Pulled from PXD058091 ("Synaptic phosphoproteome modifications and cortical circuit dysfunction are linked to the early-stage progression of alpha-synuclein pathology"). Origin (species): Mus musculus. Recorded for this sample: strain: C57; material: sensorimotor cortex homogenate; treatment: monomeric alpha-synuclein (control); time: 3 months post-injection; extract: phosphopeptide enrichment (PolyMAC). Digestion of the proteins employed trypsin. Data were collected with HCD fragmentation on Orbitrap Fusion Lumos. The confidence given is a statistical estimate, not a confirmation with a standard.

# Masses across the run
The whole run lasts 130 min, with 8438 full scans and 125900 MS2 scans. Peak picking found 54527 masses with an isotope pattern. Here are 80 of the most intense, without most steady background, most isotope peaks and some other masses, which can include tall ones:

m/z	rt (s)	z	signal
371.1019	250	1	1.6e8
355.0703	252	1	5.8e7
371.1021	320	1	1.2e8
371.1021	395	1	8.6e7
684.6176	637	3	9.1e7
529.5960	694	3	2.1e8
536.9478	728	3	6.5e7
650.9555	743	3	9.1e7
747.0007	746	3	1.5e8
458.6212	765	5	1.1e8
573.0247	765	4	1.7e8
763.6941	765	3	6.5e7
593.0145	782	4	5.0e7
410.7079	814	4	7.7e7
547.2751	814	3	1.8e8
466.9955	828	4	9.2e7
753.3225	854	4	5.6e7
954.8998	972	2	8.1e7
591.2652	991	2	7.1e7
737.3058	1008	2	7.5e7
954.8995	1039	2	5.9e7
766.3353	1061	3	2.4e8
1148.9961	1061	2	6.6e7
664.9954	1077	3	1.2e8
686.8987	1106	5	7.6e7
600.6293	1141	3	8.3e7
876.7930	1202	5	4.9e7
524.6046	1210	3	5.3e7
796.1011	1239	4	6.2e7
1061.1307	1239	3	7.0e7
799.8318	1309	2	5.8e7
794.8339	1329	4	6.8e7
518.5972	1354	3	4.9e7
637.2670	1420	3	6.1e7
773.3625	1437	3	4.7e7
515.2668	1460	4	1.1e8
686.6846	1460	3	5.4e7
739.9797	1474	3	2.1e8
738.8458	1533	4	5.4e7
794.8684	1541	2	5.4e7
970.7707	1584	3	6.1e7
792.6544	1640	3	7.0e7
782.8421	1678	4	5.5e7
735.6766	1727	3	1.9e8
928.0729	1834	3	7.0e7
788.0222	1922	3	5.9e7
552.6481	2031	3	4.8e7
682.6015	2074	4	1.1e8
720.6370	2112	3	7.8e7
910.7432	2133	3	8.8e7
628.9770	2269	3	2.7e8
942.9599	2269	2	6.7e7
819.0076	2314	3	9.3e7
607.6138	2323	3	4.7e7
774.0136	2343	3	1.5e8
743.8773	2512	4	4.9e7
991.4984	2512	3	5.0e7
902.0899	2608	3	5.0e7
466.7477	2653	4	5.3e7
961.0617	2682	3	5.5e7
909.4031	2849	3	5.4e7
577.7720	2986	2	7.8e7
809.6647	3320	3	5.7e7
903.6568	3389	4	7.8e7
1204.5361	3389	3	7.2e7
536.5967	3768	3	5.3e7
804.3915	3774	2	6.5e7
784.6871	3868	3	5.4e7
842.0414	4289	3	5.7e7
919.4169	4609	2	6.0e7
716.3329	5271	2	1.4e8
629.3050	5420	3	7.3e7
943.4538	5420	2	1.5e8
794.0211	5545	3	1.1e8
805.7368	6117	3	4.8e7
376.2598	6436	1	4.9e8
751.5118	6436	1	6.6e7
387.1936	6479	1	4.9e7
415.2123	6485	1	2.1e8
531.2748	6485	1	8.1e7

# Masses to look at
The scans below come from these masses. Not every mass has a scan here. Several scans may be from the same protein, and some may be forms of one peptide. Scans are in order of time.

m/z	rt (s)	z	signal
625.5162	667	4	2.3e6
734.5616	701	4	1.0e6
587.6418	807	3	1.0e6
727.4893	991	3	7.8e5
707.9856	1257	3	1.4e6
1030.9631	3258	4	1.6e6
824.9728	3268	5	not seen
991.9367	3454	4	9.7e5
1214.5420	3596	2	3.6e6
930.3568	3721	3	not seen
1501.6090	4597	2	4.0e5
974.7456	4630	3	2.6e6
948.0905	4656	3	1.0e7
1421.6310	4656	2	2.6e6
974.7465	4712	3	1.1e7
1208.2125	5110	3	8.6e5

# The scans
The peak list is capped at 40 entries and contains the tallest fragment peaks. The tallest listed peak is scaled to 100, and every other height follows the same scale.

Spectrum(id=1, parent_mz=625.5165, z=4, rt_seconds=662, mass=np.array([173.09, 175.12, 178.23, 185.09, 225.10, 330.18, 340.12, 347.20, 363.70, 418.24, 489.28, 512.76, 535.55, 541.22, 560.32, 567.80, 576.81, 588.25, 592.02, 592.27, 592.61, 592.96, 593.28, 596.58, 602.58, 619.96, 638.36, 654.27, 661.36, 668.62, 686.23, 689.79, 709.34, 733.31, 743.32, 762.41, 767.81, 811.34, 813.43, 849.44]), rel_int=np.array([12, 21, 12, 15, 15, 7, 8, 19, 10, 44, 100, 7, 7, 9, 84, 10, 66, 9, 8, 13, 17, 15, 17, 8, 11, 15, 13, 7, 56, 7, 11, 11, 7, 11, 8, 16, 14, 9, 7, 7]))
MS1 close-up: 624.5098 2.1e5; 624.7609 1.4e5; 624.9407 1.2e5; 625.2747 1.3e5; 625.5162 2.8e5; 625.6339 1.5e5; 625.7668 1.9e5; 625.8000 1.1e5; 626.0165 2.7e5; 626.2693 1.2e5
Fragment matches: y1 +R (175.12), y3 +TA (347.20), y4 +A (418.24), y5 +A (489.28), y6 +A (560.32), y7 +T (661.36), y8 +T (762.41), y9 +S (849.44), b2 +HS (225.10), b3 +D (340.12), b7 (686.23), y3-NH3 (330.18), b13-H3PO4++ (654.27), b14-H3PO4++ (689.79), b15-H3PO4++ (733.31), AT internal (173.09)
Possible sequences:
1. HSDSGSDS[+79.9663]KHDATASSSTTAAATAR: 50%
2. HSDSGSDSKHDAT[+79.9663]ASSSTTAAATAR: 15%
3. HSDS[+79.9663]GSDSKHDATASSSTTAAATAR: 15%
4. HSDSGS[+79.9663]DSKHDATASSSTTAAATAR: 10%
The fragments leave the site open.

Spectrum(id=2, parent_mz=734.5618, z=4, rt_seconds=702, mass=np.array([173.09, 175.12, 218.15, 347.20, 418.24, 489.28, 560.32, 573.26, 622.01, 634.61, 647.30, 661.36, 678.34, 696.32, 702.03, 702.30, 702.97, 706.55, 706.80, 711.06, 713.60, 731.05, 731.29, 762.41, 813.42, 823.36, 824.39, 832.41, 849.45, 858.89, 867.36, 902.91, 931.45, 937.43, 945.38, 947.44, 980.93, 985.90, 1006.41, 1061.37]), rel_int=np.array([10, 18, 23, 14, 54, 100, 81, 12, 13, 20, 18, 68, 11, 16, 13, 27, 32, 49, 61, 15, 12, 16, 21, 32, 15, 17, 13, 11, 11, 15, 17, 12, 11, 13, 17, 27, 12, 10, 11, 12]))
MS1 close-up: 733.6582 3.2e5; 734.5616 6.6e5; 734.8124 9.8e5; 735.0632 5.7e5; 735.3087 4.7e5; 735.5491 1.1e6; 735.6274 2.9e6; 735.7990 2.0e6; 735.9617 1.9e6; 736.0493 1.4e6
Fragment matches: -
Possible sequences: not identified

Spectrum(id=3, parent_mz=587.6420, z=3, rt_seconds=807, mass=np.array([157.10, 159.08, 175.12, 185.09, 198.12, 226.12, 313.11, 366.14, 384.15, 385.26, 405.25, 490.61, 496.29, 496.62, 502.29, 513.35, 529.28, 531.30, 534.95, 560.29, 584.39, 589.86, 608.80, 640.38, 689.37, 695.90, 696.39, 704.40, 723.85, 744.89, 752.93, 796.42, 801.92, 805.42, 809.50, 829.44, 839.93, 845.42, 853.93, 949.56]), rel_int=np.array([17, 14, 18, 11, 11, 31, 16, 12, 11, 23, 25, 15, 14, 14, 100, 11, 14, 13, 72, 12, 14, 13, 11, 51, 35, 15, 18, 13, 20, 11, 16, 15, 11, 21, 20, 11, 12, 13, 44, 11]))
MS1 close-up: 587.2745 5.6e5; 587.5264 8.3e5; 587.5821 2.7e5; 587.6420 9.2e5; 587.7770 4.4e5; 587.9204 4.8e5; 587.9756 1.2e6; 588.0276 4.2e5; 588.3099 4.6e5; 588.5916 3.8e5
Fragment matches: y1 +R (175.12), y3 +PL (385.26), y4 +K (513.35), y5 +A (584.39), y7 +PQ (809.50), y7++ (405.25), y12++ (689.37), y14++ +PQ (801.92), y14+++ (534.95), b2 +AS (159.08), y9-H3PO4 (949.56), y11-H3PO4++ (589.86), y12-H3PO4++ (640.38), y13-H3PO4++ (704.40), y13-NH3++ (744.89), y14-H3PO4++ (752.93)
Possible sequences:
1. ASPQTTKAS[+79.9663]PQAKPLR: 95%
2. ASPQTT[+79.9663]KASPQAKPLR: 5%
The fragments leave the site open.

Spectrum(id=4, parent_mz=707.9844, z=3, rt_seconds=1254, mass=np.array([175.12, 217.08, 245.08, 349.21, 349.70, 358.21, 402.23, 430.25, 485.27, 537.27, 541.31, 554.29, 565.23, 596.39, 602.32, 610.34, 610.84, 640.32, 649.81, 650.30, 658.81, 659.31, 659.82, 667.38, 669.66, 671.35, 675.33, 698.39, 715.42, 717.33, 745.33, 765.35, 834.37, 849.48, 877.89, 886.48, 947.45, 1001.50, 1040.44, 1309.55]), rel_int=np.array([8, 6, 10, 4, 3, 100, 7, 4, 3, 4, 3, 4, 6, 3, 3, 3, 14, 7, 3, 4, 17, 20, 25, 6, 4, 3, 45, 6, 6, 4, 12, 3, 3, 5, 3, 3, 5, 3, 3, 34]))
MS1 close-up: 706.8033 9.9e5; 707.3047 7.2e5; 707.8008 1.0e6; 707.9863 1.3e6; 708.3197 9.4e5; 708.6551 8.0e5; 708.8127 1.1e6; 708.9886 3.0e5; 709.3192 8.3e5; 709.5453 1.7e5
Fragment matches: y1 +R (175.12), y6 (715.42), y6++ (358.21), b6 (745.33), y6-NH3 (698.39), y6-H2O++ (349.21), y6-NH3++ (349.70), y12-H3PO4++ (640.32), y16-H3PO4++ (877.89), b9-H3PO4 (1040.44), b12-H3PO4 (1309.55), a6 (717.33), prec-H3PO4+++ (675.33), PSTVR internal (541.31)
Possible sequences:
1. LRDAC[+57.0215]EPES[+79.9663]GPDPSTVRR: 90%

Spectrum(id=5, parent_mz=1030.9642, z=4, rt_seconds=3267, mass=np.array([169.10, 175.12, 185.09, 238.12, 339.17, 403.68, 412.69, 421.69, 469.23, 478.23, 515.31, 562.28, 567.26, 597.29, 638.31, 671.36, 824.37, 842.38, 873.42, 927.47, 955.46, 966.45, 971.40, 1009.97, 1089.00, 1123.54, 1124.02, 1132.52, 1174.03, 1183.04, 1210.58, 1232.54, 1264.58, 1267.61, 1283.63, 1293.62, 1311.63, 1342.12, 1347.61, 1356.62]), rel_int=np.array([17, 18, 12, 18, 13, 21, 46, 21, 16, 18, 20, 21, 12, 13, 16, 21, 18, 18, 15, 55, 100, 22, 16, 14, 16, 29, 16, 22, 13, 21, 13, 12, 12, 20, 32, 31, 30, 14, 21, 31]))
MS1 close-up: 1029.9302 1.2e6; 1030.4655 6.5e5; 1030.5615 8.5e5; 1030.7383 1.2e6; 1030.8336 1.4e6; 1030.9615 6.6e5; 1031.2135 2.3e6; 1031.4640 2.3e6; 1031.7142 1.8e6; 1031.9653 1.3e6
Fragment matches: y1 +R (175.12), y4 +PSR (515.31), y8 (971.40), b5 (567.26), b8 +SST (842.38), b8++ (421.69), b9 +L (955.46), b9++ (478.23), b11++ +PA (562.28), b12 +S (1210.58), b13 +T (1311.63), y6-H3PO4 (671.36), y8-H3PO4 (873.42), y18-H3PO4++ (966.45), y19-H3PO4++ (1009.97), y21-H3PO4++ (1089.00), y22-H3PO4++ (1132.52), y23-H3PO4++ (1183.04), y24-H3PO4++ (1264.58), y26-H3PO4++ (1356.62), b8-H2O (824.37), b8-H2O++ (412.69), b9-H2O++ (469.23), b13-H2O (1293.62), a9 (927.47), a13 (1283.63), PA internal (169.10), PS internal (185.09)
Possible sequences:
1. SRGEHSSTLPASTPSYTSGTSPTSLSSLEEDSDSS[+79.9663]PSRR: 70%
2. SRGEHSSTLPASTPSYTSGTSPTSLSSLEEDSDS[+79.9663]SPSRR: 10%
The fragments leave the site open.

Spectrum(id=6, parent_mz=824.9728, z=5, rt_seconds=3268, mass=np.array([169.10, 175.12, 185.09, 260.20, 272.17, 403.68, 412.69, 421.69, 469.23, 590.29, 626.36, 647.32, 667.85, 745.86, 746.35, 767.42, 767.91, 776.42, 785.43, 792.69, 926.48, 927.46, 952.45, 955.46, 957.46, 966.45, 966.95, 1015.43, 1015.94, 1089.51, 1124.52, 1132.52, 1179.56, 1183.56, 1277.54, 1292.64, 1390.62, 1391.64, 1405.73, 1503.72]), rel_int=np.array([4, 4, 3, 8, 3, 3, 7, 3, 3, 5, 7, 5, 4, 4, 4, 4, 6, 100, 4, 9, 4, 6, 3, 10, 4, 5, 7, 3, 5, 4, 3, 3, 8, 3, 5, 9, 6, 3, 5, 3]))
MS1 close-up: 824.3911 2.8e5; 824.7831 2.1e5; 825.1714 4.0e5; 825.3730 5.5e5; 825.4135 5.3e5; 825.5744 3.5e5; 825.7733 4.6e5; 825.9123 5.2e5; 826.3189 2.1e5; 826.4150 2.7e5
Fragment matches: y1 +R (175.12), y18++ (1015.43), b8++ (421.69), b9 +L (955.46), b19++ (952.45), y18-H3PO4++ (966.45), y22-H3PO4++ (1132.52), b8-H2O++ (412.69), b9-H2O++ (469.23), b13-H2O++ (647.32), b14-NH3 (1391.64), a9 (927.46), y18++ isotope (1015.94)
Possible sequences:
1. SRGEHSSTLPASTPSYTSGTSPTSLSSLEEDSDSS[+79.9663]PSRR: 20%
2. SRGEHSSTLPASTPSYTSGTSPTSLSSLEEDSDS[+79.9663]SPSRR: 5%
3. SRGEHSSTLPASTPSYTSGTSPTSLSSLEEDSDSSPS[+79.9663]RR: 5%
4. SRGEHSSTLPASTPSYTSGTSPTSLS[+79.9663]SLEEDSDSSPSRR: 5%
The fragments leave the site open.

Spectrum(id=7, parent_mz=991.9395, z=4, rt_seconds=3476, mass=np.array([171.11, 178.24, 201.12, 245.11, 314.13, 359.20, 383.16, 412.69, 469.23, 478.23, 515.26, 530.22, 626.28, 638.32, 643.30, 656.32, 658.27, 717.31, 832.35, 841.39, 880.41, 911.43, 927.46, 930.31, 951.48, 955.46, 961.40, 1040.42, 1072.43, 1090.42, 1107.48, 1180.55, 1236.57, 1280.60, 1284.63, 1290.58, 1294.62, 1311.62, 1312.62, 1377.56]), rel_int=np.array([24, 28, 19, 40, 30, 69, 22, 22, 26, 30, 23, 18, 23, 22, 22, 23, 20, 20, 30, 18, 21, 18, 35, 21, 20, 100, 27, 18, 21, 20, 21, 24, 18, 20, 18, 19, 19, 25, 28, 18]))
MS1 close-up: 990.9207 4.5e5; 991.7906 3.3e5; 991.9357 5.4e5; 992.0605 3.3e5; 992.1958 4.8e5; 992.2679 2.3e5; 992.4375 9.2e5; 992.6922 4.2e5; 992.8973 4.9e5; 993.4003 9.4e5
Fragment matches: y3 +PSR (359.20), y8 (930.31), b9 (955.46), b9++ (478.23), b13 (1311.62), b13++ (656.32), b17++ (880.41), y5-H3PO4 (515.26), y7-H3PO4 (717.31), y8-H3PO4 (832.35), y9-H3PO4 (961.40), y10-H3PO4 (1090.42), y13-H3PO4 (1377.56), b8-H2O++ (412.69), b9-H2O++ (469.23), b13-NH3 (1294.62), b24-NH3++ (1180.55), b25-H2O++ (1236.57), b26-NH3++ (1280.60), SL internal (201.12), b13 isotope (1312.62)
Possible sequences:
1. SRGEHSSTLPASTPSYTSGTSPTSLSSLEEDSDSS[+79.9663]PSR: 70%
2. SRGEHSSTLPASTPSYTSGTSPTSLSSLEEDSDS[+79.9663]SPSR: 20%
The fragments leave the site open.

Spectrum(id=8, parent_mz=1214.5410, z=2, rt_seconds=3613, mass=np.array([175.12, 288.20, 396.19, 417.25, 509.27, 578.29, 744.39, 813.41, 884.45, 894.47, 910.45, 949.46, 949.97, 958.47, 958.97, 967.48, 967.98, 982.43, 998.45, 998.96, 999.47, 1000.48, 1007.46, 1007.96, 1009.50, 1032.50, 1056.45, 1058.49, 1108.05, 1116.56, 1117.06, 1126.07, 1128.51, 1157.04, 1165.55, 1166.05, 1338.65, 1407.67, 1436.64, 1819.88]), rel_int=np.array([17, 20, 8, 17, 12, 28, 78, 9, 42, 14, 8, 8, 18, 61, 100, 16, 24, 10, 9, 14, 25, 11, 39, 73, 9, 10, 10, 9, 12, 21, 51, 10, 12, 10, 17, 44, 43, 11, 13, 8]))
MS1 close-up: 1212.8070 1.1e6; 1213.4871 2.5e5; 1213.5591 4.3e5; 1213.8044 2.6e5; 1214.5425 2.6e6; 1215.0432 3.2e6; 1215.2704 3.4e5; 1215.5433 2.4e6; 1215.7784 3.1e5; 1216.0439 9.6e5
Fragment matches: y1 +R (175.12), y2 +L (288.20), y3 +E (417.25), y6 +PTE (744.39), y8 +AS[+79.9663] (982.43), y12 (1436.64), y18++ (1056.45), y7-H3PO4 (813.41), y8-H3PO4 (884.45), y9-H3PO4 (999.47), y10-H3PO4 (1128.51), y12-H3PO4 (1338.65), y18-H3PO4++ (1007.46), b9-H3PO4 (894.47), prec-H3PO4++ (1165.55), PPSN internal (396.19), PPSNL internal (509.27), y18-H3PO4++ isotope (1007.96), prec-H3PO4++ isotope (1166.05)
Possible sequences:
1. SKTPPSNLS[+79.9663]PIEDAS[+79.9663]PTEELR: 75%
2. S[+79.9663]KTPPSNLSPIEDAS[+79.9663]PTEELR: 10%
3. SKTPPS[+79.9663]NLSPIEDAS[+79.9663]PTEELR: 10%
4. SKT[+79.9663]PPSNLSPIEDAS[+79.9663]PTEELR: 5%
The fragments leave the site open.

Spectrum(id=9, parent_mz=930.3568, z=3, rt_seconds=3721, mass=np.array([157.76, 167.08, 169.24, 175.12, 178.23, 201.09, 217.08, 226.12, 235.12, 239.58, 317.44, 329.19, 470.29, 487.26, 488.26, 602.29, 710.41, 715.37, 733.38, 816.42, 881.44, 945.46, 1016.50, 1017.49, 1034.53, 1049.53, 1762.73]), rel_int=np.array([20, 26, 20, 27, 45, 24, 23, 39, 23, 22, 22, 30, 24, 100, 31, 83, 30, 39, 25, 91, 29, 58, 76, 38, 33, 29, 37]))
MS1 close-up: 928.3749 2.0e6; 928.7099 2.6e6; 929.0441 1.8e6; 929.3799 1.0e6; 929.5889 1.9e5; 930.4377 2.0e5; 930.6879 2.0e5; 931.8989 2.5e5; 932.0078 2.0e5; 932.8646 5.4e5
Fragment matches: y1 +R (175.12), y5 (487.26), y6 +D (602.29), y7 +L (715.37), y8 +T (816.42), y9 +E (945.46), y10 +A (1016.50), EA internal (201.09), SE internal (217.08)
Possible sequences:
1. SSC[+57.0215]SEYS[+79.9663]PS[+79.9663]PSLDSEAETLDGGPTR: 15%
2. S[+79.9663]SC[+57.0215]SEYS[+79.9663]PSPSLDSEAETLDGGPTR: 5%
3. SSC[+57.0215]SEYS[+79.9663]PSPS[+79.9663]LDSEAETLDGGPTR: 5%
4. S[+79.9663]SC[+57.0215]SEYSPS[+79.9663]PSLDSEAETLDGGPTR: 5%
The fragments leave the site open.

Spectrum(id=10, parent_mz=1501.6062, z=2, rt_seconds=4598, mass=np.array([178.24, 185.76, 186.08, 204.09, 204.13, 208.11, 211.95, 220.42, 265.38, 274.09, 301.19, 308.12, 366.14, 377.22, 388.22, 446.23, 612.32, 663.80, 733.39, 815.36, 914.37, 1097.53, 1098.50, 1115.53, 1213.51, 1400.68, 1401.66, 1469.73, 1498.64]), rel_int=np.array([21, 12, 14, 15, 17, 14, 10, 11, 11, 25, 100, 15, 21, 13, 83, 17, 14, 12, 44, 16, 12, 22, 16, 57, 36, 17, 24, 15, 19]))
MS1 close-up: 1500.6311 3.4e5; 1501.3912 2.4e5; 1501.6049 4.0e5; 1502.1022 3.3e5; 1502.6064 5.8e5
Fragment matches: y2 +GK (204.13), y3 +P (301.19), y4 +S (388.22), y7 +PTF (733.39), y11 (1213.51), y14 +PST (1498.64), b3 +GYS (308.12), y11-H3PO4 (1115.53), y14-H3PO4 (1400.68)
Possible sequences:
1. GYSYFT[+79.9663]GSSPPLS[+79.9663]PSTPS[+79.9663]ESPTFSPGK: 20%
2. GYSY[+79.9663]FT[+79.9663]GSSPPLSPSTPSES[+79.9663]PTFSPGK: 15%
3. GYSYFT[+79.9663]GSS[+79.9663]PPLSPSTPS[+79.9663]ESPTFSPGK: 15%
4. GYSY[+79.9663]FTGSSPPLS[+79.9663]PSTPS[+79.9663]ESPTFSPGK: 15%
The fragments leave the site open.

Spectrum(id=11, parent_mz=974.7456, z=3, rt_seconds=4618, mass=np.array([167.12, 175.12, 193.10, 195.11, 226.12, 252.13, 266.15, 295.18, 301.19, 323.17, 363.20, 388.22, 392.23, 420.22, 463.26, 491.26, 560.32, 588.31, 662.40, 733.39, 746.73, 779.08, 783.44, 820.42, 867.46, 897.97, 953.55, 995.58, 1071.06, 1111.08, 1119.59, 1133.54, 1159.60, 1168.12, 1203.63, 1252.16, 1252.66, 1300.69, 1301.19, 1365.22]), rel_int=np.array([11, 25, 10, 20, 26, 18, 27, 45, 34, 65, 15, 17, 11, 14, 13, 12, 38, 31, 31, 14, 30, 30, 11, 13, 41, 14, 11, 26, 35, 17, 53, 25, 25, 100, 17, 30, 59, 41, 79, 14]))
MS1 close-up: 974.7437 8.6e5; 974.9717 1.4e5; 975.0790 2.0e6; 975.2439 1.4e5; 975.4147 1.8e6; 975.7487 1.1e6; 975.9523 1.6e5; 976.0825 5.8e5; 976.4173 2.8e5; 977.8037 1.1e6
Fragment matches: -
Possible sequences: no confident match

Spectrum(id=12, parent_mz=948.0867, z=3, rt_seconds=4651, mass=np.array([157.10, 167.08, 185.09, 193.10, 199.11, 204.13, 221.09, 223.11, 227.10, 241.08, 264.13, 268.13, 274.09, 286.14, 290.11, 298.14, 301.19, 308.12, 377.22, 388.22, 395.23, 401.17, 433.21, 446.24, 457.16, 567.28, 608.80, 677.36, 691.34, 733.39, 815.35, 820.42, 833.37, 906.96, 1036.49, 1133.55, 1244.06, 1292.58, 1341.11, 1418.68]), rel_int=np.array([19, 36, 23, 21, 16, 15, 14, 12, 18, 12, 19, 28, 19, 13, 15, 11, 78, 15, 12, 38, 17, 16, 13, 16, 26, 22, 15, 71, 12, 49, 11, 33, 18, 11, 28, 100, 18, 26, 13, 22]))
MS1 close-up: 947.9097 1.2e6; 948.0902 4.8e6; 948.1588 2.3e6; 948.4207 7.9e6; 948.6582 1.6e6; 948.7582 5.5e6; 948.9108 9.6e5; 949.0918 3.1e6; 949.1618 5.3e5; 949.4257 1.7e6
Fragment matches: y2 +GK (204.13), y3 +P (301.19), y4 +S (388.22), y7 +PTF (733.39), y8 +S (820.42), y10 +SE (1036.49), y11 +P (1133.55), y11++ (567.28), y14 +PST (1418.68), y18++ (906.96), b2 +GY (221.09), b3 +S (308.12), y12-H2O++ (608.80), b3-H2O (290.11), a2 (193.10), SP-CO internal (157.10), SP-H2O internal (167.08), SP internal (185.09), TP internal (199.11), PST-H2O internal (268.13), PST internal (286.14), PPLS internal (395.23), PSES internal (401.17), SPTF internal (433.21)
Possible sequences:
1. GYSYFTGSS[+79.9663]PPLSPSTPSESPTFSPGK: 50%
2. GYSYFTGS[+79.9663]SPPLSPSTPSESPTFSPGK: 10%
3. GYSYFT[+79.9663]GSSPPLSPSTPSESPTFSPGK: 10%
4. GYSY[+79.9663]FTGSSPPLSPSTPSESPTFSPGK: 5%
The fragments leave the site open.

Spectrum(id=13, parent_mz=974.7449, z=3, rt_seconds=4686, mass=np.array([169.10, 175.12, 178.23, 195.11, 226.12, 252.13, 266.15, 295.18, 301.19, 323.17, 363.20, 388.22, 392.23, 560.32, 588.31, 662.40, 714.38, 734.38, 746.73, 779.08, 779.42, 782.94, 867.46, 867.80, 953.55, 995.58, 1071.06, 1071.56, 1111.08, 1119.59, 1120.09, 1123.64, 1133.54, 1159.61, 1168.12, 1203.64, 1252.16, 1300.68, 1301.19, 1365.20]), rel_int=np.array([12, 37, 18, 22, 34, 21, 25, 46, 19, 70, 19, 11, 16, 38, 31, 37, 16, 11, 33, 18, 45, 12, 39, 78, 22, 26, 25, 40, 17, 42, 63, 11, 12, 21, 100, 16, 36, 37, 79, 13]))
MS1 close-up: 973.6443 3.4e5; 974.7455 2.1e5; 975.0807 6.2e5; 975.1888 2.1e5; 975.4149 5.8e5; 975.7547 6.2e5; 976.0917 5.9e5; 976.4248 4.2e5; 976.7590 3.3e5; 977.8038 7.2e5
Fragment matches: -
Possible sequences: unassigned

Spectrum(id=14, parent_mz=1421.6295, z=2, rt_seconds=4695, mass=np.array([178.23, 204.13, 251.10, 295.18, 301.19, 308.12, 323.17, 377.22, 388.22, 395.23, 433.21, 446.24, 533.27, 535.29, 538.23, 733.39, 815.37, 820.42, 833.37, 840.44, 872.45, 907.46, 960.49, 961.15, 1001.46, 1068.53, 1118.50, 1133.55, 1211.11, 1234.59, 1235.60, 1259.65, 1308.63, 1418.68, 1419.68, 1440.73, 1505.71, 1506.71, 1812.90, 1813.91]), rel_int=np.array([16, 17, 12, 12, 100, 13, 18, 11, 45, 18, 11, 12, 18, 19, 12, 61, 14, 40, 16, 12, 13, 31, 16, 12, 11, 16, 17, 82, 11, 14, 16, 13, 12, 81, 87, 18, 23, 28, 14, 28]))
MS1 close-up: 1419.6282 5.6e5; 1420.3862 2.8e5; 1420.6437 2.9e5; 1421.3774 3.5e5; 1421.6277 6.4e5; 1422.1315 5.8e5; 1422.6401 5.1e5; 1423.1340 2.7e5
Fragment matches: y2 +GK (204.13), y3 +P (301.19), y4 +S (388.22), y5 +F (535.29), y7 +PT (733.39), y8 +S (820.42), y11 +PSE (1133.55), y12 +T (1234.59), y14 +PS (1418.68), y15 +S (1505.71), y18 +PPL (1812.90), b3 +GYS (308.12), YS internal (251.10), PPLS internal (395.23), SPTF internal (433.21), y12 isotope (1235.60), y14 isotope (1419.68), y15 isotope (1506.71), y18 isotope (1813.91)
Possible sequences:
1. GYSYFTGSS[+79.9663]PPLSPSTPSESPTFSPGK: 60%
2. GYSYFTGS[+79.9663]SPPLSPSTPSESPTFSPGK: 15%
3. GYSYFT[+79.9663]GSSPPLSPSTPSESPTFSPGK: 5%
The fragments leave the site open.

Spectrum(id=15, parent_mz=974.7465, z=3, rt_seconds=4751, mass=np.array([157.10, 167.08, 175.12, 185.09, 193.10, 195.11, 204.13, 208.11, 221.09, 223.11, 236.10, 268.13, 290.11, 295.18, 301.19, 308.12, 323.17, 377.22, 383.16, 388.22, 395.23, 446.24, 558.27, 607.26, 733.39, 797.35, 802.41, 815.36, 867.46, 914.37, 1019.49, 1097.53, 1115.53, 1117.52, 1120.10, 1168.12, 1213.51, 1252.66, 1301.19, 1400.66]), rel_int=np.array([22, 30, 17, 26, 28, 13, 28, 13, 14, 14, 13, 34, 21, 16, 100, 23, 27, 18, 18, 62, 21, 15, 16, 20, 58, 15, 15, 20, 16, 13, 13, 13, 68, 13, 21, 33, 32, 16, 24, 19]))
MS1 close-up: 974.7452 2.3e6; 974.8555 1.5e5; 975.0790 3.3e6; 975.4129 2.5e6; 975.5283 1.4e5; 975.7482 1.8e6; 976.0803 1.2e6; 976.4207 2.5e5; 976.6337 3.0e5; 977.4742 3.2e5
Fragment matches: y2 +GK (204.13), y3 +P (301.19), y4 +S (388.22), y7 +PTF (733.39), y11 (1213.51), y11++ (607.26), b2 +GY (221.09), b3 +S (308.12), y8-H3PO4 (802.41), y11-H3PO4 (1115.53), y11-H3PO4++ (558.27), y14-H3PO4 (1400.66), b3-H2O (290.11), a2 (193.10), SP-CO internal (157.10), SP-H2O internal (167.08), SP internal (185.09), PP internal (195.11), PPLS internal (395.23)
Possible sequences:
1. GYSYFTGSS[+79.9663]PPLSPSTPSES[+79.9663]PTFSPGK: 35%
2. GYSYFTGSSPPLS[+79.9663]PSTPSES[+79.9663]PTFSPGK: 30%
3. GYSYFTGS[+79.9663]SPPLSPSTPSES[+79.9663]PTFSPGK: 10%
4. GYSYFT[+79.9663]GSSPPLSPSTPSES[+79.9663]PTFSPGK: 10%
The fragments leave the site open.

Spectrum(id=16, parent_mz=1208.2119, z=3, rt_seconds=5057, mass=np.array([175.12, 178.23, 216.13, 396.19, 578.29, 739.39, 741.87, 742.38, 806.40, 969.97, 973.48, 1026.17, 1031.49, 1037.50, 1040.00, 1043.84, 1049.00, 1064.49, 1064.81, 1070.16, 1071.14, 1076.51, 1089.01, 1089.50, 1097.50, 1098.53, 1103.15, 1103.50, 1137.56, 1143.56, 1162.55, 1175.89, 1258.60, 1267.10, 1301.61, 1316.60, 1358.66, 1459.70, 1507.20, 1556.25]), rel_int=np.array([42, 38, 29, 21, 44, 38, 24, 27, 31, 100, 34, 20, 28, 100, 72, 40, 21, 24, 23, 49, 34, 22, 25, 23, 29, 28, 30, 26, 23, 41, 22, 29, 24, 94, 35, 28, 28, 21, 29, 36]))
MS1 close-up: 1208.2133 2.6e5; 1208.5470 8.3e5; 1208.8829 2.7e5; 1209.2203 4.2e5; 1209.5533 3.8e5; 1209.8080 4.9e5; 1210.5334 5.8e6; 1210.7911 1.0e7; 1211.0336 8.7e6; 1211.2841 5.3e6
Fragment matches: y1 +R (175.12), y12++ (741.87), y13++ +E (806.40), y16++ +PTE (969.97), b2 +SK (216.13), b10 (1089.50), y18-H3PO4++ (1040.00), y19-H3PO4++ (1097.50), y22-H3PO4++ (1267.10), PPSN internal (396.19), y12++ isotope (742.38)
Possible sequences:
1. SKT[+79.9663]PPSNLSPIEDAS[+79.9663]PTEELRQAAEMEELHR: 45%
2. SKTPPSNLS[+79.9663]PIEDAS[+79.9663]PTEELRQAAEMEELHR: 30%
3. SKTPPS[+79.9663]NLSPIEDAS[+79.9663]PTEELRQAAEMEELHR: 10%
4. S[+79.9663]KTPPSNLSPIEDAS[+79.9663]PTEELRQAAEMEELHR: 5%
The fragments leave the site open.

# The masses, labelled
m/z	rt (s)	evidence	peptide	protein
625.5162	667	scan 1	HSDSGSDS[+79.9663]KHDATASSSTTAAATAR (site uncertain)	Bsn
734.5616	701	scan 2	unknown	-
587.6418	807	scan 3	ASPQTTKAS[+79.9663]PQAKPLR (site uncertain)	Bsn
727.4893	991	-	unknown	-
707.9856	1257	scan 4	LRDAC[+57.0215]EPES[+79.9663]GPDPSTVRR	Bsn
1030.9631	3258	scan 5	SRGEHSSTLPASTPSYTSGTSPTSLSSLEEDSDSS[+79.9663]PSRR (uncertain)	Bsn, if the peptide is right
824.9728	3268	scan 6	SRGEHSSTLPASTPSYTSGTSPTSLSSLEEDSDSS[+79.9663]PSRR (only a guess)	Bsn, if the peptide is right
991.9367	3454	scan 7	SRGEHSSTLPASTPSYTSGTSPTSLSSLEEDSDSS[+79.9663]PSR (site uncertain)	Bsn
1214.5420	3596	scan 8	SKTPPSNLS[+79.9663]PIEDAS[+79.9663]PTEELR (site uncertain)	Bsn
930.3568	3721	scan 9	SSC[+57.0215]SEYS[+79.9663]PS[+79.9663]PSLDSEAETLDGGPTR (only a guess)	Bsn, if the peptide is right
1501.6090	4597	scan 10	GYSYFT[+79.9663]GSSPPLS[+79.9663]PSTPS[+79.9663]ESPTFSPGK (only a guess)	Bsn, if the peptide is right
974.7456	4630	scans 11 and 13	unknown	-
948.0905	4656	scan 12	GYSYFTGSS[+79.9663]PPLSPSTPSESPTFSPGK (site uncertain)	Bsn
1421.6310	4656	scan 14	GYSYFTGSS[+79.9663]PPLSPSTPSESPTFSPGK (site uncertain)	Bsn
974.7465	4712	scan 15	GYSYFTGSS[+79.9663]PPLSPSTPSES[+79.9663]PTFSPGK (only a guess)	Bsn, if the peptide is right
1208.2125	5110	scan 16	SKT[+79.9663]PPSNLSPIEDAS[+79.9663]PTEELRQAAEMEELHR (site uncertain)	Bsn

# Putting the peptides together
- Scans 1, 3, 4, 7, 8, 12, 14 and 16: 7 peptides of Protein bassoon (Bsn, O88737). These scans cover residues 592-607, 985-1022, 1100-1130, 1474-1500, 2570-2587 and 2644-2668 of its 3942 residues. Scans 5, 6, 9, 10 and 15 may belong here too.